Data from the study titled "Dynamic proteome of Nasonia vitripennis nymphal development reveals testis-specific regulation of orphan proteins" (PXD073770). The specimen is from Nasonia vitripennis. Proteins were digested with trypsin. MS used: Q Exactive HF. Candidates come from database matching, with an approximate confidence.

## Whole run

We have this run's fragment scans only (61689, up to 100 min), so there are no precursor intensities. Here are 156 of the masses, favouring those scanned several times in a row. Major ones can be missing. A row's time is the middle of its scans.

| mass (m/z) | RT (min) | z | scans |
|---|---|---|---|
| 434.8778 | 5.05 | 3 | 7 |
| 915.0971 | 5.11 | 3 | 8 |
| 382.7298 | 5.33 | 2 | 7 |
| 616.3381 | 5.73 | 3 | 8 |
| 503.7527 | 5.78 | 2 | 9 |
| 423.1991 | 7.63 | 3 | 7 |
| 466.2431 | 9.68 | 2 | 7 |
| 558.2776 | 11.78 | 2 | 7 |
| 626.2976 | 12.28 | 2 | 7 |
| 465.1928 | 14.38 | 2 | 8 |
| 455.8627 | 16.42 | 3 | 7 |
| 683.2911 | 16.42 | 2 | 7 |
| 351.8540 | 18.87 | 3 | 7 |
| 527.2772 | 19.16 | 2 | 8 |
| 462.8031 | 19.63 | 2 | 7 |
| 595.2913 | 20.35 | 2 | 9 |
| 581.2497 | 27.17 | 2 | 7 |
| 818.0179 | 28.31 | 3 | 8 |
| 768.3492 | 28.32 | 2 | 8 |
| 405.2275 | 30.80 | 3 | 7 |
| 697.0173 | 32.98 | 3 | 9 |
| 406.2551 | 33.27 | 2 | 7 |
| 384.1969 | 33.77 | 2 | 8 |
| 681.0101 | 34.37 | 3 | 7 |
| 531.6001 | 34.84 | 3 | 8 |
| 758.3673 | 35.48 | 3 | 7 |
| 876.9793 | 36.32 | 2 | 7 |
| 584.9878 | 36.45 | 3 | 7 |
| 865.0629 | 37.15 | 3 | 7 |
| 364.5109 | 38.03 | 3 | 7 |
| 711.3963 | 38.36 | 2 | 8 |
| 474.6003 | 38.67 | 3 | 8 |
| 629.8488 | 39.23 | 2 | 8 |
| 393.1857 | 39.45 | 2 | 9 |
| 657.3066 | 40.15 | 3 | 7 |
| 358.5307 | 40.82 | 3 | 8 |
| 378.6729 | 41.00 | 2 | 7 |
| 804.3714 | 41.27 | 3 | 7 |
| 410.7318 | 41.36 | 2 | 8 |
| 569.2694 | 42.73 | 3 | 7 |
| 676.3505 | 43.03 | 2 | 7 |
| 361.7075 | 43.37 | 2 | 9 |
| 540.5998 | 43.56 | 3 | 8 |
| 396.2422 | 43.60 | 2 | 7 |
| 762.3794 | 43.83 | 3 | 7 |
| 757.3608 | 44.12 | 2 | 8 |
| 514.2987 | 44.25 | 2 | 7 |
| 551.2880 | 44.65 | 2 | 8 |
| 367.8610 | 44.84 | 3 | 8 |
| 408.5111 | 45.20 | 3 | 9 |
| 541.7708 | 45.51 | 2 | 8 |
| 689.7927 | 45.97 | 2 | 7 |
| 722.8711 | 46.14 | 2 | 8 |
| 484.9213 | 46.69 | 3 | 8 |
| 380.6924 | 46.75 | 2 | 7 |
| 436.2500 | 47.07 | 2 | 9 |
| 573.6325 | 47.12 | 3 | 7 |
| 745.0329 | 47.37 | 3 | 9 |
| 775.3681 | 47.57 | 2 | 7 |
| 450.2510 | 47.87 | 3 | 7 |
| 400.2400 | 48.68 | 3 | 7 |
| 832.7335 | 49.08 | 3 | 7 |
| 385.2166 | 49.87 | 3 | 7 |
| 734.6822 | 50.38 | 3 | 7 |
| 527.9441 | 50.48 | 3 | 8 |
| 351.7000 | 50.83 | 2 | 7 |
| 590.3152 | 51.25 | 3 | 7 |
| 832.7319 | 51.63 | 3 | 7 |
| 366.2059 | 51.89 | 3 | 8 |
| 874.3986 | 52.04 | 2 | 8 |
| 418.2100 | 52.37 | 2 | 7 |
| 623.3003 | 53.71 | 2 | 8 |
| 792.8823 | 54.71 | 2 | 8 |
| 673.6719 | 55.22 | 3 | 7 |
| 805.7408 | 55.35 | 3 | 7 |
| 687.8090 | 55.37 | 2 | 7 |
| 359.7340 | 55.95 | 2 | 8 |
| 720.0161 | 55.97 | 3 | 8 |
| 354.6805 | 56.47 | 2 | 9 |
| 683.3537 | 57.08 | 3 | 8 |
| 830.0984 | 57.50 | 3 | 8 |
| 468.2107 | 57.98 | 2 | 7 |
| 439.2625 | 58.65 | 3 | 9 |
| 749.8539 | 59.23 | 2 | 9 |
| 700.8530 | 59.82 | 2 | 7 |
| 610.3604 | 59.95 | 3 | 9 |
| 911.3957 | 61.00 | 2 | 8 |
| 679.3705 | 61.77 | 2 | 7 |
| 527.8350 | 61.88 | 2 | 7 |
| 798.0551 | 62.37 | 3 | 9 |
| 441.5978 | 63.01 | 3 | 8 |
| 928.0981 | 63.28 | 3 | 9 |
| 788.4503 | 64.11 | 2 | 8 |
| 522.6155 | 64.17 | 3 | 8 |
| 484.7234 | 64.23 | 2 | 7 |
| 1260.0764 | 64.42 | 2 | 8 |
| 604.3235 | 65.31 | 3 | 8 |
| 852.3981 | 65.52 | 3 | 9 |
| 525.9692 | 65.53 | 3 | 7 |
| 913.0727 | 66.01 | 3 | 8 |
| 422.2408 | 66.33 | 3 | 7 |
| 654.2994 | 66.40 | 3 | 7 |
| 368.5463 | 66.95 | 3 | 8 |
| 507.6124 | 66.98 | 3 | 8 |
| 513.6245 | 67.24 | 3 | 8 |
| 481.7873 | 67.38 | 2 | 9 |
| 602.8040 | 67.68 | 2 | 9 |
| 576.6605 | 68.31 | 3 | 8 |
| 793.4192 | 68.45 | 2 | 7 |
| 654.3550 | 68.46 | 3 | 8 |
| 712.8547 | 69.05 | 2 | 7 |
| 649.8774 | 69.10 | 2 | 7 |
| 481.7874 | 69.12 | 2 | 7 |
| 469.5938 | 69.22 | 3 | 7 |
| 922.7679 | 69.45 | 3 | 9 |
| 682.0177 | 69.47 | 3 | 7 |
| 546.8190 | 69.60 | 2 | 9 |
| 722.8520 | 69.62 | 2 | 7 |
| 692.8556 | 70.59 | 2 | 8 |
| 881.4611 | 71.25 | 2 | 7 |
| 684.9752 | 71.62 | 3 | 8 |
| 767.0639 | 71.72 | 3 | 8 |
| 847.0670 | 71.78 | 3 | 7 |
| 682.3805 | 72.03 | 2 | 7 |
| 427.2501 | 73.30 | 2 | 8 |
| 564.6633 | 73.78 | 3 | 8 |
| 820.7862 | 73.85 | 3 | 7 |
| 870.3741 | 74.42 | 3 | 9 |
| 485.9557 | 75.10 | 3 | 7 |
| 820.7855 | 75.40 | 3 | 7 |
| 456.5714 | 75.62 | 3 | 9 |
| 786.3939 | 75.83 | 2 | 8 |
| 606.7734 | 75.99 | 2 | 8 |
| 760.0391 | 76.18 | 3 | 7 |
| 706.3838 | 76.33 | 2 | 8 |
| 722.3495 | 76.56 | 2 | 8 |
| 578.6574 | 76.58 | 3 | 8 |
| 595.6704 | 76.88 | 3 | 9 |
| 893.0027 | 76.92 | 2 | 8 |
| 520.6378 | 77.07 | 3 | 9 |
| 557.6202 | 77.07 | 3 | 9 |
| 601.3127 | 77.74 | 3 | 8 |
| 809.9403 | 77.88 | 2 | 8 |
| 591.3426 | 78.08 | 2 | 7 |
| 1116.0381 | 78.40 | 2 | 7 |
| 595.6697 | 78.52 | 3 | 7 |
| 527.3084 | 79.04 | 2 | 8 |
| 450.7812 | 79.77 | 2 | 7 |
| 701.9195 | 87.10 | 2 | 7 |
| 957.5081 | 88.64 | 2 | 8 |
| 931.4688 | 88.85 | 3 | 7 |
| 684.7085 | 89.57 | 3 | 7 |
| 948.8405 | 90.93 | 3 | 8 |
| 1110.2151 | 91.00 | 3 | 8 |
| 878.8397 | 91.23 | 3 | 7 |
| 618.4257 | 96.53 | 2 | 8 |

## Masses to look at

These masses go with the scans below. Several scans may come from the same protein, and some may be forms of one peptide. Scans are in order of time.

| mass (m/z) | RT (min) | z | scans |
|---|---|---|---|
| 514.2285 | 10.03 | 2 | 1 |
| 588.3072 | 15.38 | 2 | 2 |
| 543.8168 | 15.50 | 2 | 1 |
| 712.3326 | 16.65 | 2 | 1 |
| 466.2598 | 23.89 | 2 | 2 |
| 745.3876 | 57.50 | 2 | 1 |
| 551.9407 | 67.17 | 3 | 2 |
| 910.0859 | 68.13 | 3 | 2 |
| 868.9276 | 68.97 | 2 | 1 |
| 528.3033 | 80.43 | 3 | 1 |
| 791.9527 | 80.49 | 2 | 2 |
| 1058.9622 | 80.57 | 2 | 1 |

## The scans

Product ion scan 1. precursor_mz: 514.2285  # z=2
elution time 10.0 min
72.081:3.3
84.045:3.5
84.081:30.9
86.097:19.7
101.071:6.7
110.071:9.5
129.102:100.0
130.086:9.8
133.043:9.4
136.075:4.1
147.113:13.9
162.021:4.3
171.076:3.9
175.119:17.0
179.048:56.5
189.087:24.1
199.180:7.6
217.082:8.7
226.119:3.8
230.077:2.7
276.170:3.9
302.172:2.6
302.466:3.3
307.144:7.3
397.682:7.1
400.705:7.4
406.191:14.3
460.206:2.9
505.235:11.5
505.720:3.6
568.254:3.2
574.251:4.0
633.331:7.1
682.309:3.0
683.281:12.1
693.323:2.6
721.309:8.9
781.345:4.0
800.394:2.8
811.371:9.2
Candidate: SEKDNFKC[Carbamidomethyl]
Match confidence: secure, 99%
From: hydroxyacylglutathione hydrolase (100118152, A0A7M7G347)
Fragment annotation:
imm(E-18): 84.045
imm(K-17): 84.081
imm(C(cam)): 133.043
y1: 179.048
a2: 189.087
b2: 217.082
y2: 307.144
y6-17^2+: 397.682
y6^2+: 406.191
b4: 460.206
prec-17^2+: 505.720
y4: 568.254
b5: 574.251
y5: 683.281
a6: 693.323
b6: 721.309
y6: 811.371

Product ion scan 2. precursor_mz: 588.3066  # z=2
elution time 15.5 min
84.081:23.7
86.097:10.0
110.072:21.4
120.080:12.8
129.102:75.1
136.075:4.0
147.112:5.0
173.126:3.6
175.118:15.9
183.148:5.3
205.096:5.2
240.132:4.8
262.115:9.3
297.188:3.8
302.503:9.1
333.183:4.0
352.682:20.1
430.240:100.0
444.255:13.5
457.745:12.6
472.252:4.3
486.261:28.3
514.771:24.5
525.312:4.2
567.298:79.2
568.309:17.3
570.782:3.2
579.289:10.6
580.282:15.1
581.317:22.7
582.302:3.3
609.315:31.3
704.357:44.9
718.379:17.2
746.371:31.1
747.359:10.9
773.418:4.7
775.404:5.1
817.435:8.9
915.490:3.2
Candidate: FGGPIHHPTGR
Match confidence: secure, 99%
From: RRM domain-containing protein (A0A7M7PZF6)
Fragment annotation:
imm(L/I): 86.097
imm(H): 110.072
imm(F): 120.080
y1: 175.118
b2: 205.096
b3: 262.115
y3: 333.183
y6^2+: 352.682
y4: 430.240
a5: 444.255
y8^2+: 457.745
b5: 472.252
y9^2+: 486.261
y10^2+: 514.771
y5: 567.298
a6: 581.317
b6: 609.315
y6: 704.357
a7: 718.379
b7: 746.371
y7: 817.435

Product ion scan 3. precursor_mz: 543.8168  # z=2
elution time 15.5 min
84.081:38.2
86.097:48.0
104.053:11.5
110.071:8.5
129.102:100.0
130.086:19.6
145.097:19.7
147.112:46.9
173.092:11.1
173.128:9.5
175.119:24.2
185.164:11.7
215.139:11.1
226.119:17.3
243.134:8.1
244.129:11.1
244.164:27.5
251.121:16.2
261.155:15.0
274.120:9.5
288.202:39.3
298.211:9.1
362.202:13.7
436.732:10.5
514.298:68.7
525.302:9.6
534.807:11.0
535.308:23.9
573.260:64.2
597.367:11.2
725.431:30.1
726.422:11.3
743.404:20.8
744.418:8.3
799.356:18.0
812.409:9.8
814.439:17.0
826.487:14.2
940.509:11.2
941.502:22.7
Candidate: VIRDLQTNK
Match confidence: secure, 99%
From: RRM domain-containing protein (A0A7M7PZF6)
Fragment annotation:
imm(K-17): 84.081
imm(L/I): 86.097
y1-18: 129.102
y1-17: 130.086
y1: 147.112
a2: 185.164
y2-17: 244.129
y2: 261.155
y3: 362.202
prec-18^2+: 534.807
prec-17^2+: 535.308
b5: 597.367
b6: 725.431
b7: 826.487
b8: 940.509

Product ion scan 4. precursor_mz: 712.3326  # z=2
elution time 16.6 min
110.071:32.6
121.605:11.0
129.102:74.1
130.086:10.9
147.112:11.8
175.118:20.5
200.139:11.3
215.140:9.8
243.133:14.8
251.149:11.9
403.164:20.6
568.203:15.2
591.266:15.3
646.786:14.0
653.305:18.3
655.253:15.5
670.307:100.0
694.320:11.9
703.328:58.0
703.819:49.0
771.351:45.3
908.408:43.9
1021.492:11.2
Candidate: IEC[Carbamidomethyl]LHTPC[Carbamidomethyl]HTR
Match confidence: secure, 99%
From: hydroxyacylglutathione hydrolase (100118152, A0A7M7G347)
Fragment annotation:
imm(H): 110.071
y1: 175.118
a2: 215.140
b2: 243.133
internal-LH: 251.149
b3: 403.164
y9^2+: 591.266
y10-18^2+: 646.786
b5: 653.305
y5: 670.307
prec-18^2+: 703.328
prec-17^2+: 703.819
y6: 771.351
y7: 908.408
y8: 1021.492

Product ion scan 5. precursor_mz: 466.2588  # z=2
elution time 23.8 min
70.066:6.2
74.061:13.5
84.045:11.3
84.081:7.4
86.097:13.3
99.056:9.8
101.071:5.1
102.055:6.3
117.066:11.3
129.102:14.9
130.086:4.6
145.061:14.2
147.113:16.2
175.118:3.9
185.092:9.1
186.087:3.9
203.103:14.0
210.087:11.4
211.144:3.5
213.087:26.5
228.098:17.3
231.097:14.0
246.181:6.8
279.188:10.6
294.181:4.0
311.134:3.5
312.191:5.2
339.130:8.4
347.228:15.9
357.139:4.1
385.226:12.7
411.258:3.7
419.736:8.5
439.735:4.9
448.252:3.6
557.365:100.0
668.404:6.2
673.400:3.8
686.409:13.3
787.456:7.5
Candidate: GSTEPITVK
Match confidence: secure, 99%
From: RRM domain-containing protein (A0A7M7PZF6)
Fragment annotation:
imm(P): 70.066
imm(T): 74.061
imm(E-18): 84.045
imm(K-17): 84.081
imm(L/I): 86.097
imm(E): 102.055
a2: 117.066
y1-18: 129.102
y1-17: 130.086
b2: 145.061
y1: 147.113
internal-TE-28: 203.103
internal-PI: 211.144
internal-TE-18: 213.087
b3-18: 228.098
internal-TE: 231.097
y2: 246.181
y5^2+: 279.188
internal-PIT-18: 294.181
internal-PIT: 312.191
y3: 347.228
b4-18: 357.139
y7-18^2+: 385.226
internal-PITV: 411.258
y5: 557.365
y6: 686.409
y7: 787.456

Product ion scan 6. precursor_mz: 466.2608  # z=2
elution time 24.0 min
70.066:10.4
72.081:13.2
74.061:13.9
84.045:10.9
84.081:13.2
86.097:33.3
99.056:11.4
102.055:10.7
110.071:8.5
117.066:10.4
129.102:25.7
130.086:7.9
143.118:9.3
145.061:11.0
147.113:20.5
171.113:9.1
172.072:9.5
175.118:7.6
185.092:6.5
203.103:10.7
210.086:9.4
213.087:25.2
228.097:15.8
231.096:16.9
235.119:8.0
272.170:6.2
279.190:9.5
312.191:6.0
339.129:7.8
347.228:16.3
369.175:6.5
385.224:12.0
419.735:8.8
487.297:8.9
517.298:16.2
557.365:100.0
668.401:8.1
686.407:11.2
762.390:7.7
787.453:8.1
Same precursor as scan 5 and at about the same time. The peaks in common include that scan's b2, y1, y3, y5, y5^2+, y6 and y7.
Candidate: GSTEPITVK
Match confidence: secure, 99%
From: RRM domain-containing protein (A0A7M7PZF6)
Fragment annotation:
imm(P): 70.066
imm(V): 72.081
imm(T): 74.061
imm(E-18): 84.045
imm(K-17): 84.081
imm(L/I): 86.097
imm(E): 102.055
a2: 117.066
y1-18: 129.102
y1-17: 130.086
b2: 145.061
y1: 147.113
internal-TE-28: 203.103
internal-TE-18: 213.087
b3-18: 228.097
internal-TE: 231.096
y5^2+: 279.190
internal-PIT: 312.191
y3: 347.228
y7-18^2+: 385.224
y5: 557.365
y6-18: 668.401
y6: 686.407
y7: 787.453

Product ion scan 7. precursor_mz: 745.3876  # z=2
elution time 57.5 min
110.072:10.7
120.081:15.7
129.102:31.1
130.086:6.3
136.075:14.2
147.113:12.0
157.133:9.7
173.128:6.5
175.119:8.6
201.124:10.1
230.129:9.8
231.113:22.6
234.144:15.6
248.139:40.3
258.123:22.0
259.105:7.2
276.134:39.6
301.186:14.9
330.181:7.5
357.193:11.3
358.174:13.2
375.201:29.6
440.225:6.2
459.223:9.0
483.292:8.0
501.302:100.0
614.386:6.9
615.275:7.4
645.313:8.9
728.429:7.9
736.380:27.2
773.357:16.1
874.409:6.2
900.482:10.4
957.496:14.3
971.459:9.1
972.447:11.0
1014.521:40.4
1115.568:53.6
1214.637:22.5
Candidate: QFVTGGGDNLPGLSK
Match confidence: secure, 99%
From: RRM domain-containing protein (A0A7M7PZF6)
Fragment annotation:
imm(F): 120.081
y1-18: 129.102
y1-17: 130.086
y1: 147.113
internal-VT-28: 173.128
internal-VT: 201.124
y2: 234.144
a2: 248.139
b2-18: 258.123
b2-17: 259.105
b2: 276.134
b3-18: 357.193
b3-17: 358.174
b3: 375.201
b4-17: 459.223
y5-18: 483.292
y5: 501.302
y6: 614.386
y7: 728.429
prec-18^2+: 736.380
y9: 900.482
y10: 957.496
b10-18: 971.459
b10-17: 972.447
y11: 1014.521
y12: 1115.568
y13: 1214.637

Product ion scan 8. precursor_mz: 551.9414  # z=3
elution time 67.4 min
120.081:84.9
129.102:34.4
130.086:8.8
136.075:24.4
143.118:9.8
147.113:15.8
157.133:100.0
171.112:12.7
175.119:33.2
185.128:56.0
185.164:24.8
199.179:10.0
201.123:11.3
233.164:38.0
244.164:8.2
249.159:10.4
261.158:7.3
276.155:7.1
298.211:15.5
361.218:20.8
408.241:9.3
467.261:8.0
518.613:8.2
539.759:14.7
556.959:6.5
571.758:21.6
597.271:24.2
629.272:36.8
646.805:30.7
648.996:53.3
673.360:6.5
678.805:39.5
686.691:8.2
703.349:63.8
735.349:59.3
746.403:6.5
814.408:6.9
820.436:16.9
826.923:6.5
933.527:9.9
Candidate: ALEMFM[Oxidation]NKDKGPTR
Match confidence: outside chance, 15%
Other possibilities: ALEM[Oxidation]FMNKDKGPTR, outside chance, 15%
From: Bystin (A0A7M7LJM1), if the peptide is right
Fragment annotation, assuming the first:
imm(F): 120.081
a2: 157.133
y1: 175.119
b2: 185.128
y6: 673.360
y12-64^2+: 703.349
y12^2+: 735.349

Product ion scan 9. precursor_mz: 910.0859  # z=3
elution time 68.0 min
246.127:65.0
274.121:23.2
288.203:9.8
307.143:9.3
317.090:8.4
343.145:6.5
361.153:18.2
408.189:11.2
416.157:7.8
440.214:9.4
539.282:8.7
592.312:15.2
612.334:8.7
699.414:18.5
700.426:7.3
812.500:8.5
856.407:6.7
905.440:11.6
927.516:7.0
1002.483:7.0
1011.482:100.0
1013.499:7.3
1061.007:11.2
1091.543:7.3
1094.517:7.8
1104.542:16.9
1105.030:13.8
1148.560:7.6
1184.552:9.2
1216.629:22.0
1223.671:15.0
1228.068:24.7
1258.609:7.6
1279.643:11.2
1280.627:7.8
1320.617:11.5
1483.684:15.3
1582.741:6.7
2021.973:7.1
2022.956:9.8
Candidate: C[Carbamidomethyl]LSC[Carbamidomethyl]SVPDVQVYGGDDRIDALTC[Carbamidomethyl]K
Match confidence: secure, 99%
From: hydroxyacylglutathione hydrolase (100118152, A0A7M7G347)
Fragment annotation:
a2: 246.127
b2: 274.121
y2: 307.143
b3-18: 343.145
b3: 361.153
y3: 408.189
internal-PDVQ: 440.214
internal-PDVQV: 539.282
y5: 592.312
y16^2+: 905.440
y18-18^2+: 1002.483
y18^2+: 1011.482
y19^2+: 1061.007
y9: 1091.543
y20^2+: 1104.542
y21^2+: 1184.552
y22^2+: 1228.068
y12: 1320.617
y13: 1483.684
y14: 1582.741
y18: 2021.973

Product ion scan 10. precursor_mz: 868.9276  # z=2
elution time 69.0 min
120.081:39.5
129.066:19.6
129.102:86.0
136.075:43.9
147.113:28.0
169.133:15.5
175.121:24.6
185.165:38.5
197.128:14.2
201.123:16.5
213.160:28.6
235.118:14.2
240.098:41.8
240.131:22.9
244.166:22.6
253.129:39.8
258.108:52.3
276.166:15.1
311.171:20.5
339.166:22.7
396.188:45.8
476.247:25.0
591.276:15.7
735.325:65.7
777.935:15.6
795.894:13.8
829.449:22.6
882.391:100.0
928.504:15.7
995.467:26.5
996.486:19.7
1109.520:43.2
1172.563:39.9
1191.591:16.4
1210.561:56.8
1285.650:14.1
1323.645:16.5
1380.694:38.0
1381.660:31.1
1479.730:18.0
Candidate: EQVGLTNIFGSDSGNAK
Match confidence: secure, 99%
From: Uroporphyrinogen-III synthase (100114801, A0A7M7G239)
Fragment annotation:
imm(F): 120.081
y1-18: 129.102
y1: 147.113
y2-17: 201.123
b2-18: 240.098
b2: 258.108
b3-18: 339.166
b4-18: 396.188
y5: 476.247
y6: 591.276
y8: 735.325
y16-17^2+: 795.894
y9: 882.391
y10: 995.467
y11: 1109.520
y12: 1210.561
y13: 1323.645
y14: 1380.694
y15: 1479.730

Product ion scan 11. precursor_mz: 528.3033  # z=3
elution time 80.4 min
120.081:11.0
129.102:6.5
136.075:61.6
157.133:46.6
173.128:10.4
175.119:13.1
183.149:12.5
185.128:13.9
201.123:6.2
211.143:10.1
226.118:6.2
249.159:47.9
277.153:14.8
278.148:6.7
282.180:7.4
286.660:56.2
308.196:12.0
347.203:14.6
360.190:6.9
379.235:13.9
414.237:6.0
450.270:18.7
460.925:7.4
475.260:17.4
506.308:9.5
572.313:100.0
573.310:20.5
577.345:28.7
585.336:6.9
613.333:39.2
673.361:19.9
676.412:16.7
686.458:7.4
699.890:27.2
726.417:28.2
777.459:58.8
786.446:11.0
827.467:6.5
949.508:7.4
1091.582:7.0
Candidate: AIPPLAAYLTPQATR
Match confidence: secure, 99%
From: RRM domain-containing protein (A0A7M7PZF6)
Fragment annotation:
imm(Y): 136.075
a2: 157.133
y1: 175.119
internal-IP-28: 183.149
b2: 185.128
internal-IP: 211.143
internal-PQ: 226.118
y5-17^2+: 278.148
b3: 282.180
y5^2+: 286.660
internal-IPP: 308.196
y3: 347.203
b4: 379.235
internal-PPLAA: 450.270
y4: 475.260
y5: 572.313
internal-PPLAAY: 613.333
y6: 673.361
y13^2+: 699.890
y7: 786.446
y8: 949.508
y10: 1091.582
Probable co-eluting peptide: YLTVAAIFR, charge 2, m/z 527.31; its peaks: b2 277.153, y4 506.308, y5 577.345, y6 676.412, y7 777.459

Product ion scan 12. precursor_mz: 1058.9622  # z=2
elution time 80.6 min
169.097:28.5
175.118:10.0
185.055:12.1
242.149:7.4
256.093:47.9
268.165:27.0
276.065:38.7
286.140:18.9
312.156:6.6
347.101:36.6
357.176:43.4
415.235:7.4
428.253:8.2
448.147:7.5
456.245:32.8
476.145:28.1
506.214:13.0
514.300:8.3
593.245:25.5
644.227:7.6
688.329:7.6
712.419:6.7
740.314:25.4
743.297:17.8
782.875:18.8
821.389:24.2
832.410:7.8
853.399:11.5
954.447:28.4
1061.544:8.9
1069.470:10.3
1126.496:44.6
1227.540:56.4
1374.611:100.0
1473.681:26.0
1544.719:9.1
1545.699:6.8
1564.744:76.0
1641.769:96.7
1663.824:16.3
Candidate: DC[Carbamidomethyl]AEPAVFTGDTLFSGGC[Carbamidomethyl]GR
Match confidence: secure, 99%
From: hydroxyacylglutathione hydrolase (100118152, A0A7M7G347)
Fragment annotation:
internal-PA: 169.097
y1: 175.118
internal-PAV: 268.165
b2: 276.065
b3: 347.101
internal-PAVF: 415.235
a4: 448.147
b4: 476.145
y5: 506.214
y6: 593.245
y7: 740.314
b7: 743.297
y16^2+: 821.389
y8: 853.399
y9: 954.447
y10: 1069.470
y11: 1126.496
y12: 1227.540
y13: 1374.611
y14: 1473.681
y15: 1544.719
y16: 1641.769

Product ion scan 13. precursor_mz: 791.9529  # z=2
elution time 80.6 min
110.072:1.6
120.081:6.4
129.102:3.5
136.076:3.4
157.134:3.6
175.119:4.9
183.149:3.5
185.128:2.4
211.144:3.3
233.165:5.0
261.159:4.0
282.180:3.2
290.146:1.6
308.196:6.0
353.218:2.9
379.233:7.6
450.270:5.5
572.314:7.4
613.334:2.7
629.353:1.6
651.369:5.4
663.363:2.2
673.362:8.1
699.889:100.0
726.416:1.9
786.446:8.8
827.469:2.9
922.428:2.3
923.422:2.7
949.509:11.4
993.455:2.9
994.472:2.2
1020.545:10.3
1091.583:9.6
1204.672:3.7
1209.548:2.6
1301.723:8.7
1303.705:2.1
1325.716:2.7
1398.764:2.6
Same neutral mass as scan 11, in a different charge state and at about the same time. Recurring here: that scan's b4, y1, y5, y6, y7, y8, y10 and y13^2+.
Candidate: AIPPLAAYLTPQATR
Match confidence: secure, 99%
From: RRM domain-containing protein (A0A7M7PZF6)
Fragment annotation:
imm(Y): 136.076
a2: 157.134
y1: 175.119
internal-IP-28: 183.149
b2: 185.128
internal-IP: 211.144
b3: 282.180
internal-IPP: 308.196
internal-PLAA: 353.218
b4: 379.233
internal-PPLAA: 450.270
y5: 572.314
internal-PPLAAY: 613.334
y12^2+: 651.369
y6: 673.362
y13^2+: 699.889
y7: 786.446
y8: 949.509
y9: 1020.545
y10: 1091.583
y11: 1204.672
y12: 1301.723
y13: 1398.764

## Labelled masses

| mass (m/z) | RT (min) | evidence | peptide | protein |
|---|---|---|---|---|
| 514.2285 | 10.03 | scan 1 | SEKDNFKC[Carbamidomethyl] | hydroxyacylglutathione hydrolase (A0A7M7G347) |
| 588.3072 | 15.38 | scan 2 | FGGPIHHPTGR | RRM domain-containing protein (A0A7M7PZF6) |
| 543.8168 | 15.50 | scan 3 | VIRDLQTNK | RRM domain-containing protein (A0A7M7PZF6) |
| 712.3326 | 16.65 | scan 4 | IEC[Carbamidomethyl]LHTPC[Carbamidomethyl]HTR | hydroxyacylglutathione hydrolase (A0A7M7G347) |
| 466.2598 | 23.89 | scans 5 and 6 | GSTEPITVK | RRM domain-containing protein (A0A7M7PZF6) |
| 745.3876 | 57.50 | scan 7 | QFVTGGGDNLPGLSK | RRM domain-containing protein (A0A7M7PZF6) |
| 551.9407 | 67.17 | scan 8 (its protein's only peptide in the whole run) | ALEMFM[Oxidation]NKDKGPTR (only a guess) | Bystin (A0A7M7LJM1), if the peptide is right (rests on one peptide) |
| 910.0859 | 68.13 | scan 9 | C[Carbamidomethyl]LSC[Carbamidomethyl]SVPDVQVYGGDDRIDALTC[Carbamidomethyl]K | hydroxyacylglutathione hydrolase (A0A7M7G347) |
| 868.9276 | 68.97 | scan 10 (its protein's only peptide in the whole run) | EQVGLTNIFGSDSGNAK | Uroporphyrinogen-III synthase (A0A7M7G239) (rests on one peptide) |
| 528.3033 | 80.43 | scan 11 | AIPPLAAYLTPQATR | RRM domain-containing protein (A0A7M7PZF6) |
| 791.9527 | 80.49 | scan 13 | AIPPLAAYLTPQATR | RRM domain-containing protein (A0A7M7PZF6) |
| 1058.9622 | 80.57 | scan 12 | DC[Carbamidomethyl]AEPAVFTGDTLFSGGC[Carbamidomethyl]GR | hydroxyacylglutathione hydrolase (A0A7M7G347) |

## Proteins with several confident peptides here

- Scans 1, 4, 9 and 12: 4 peptides of hydroxyacylglutathione hydrolase (100118152, A0A7M7G347). These scans cover residues 112-135, 149-159, 169-188 and 295-302 of its 302 residues.
- Scans 2, 3, 5, 6, 7, 11 and 13: 5 peptides of RRM domain-containing protein (A0A7M7PZF6). These scans cover residues 175-189, 216-224, 235-249, 251-261 and 342-350 of its 394 residues.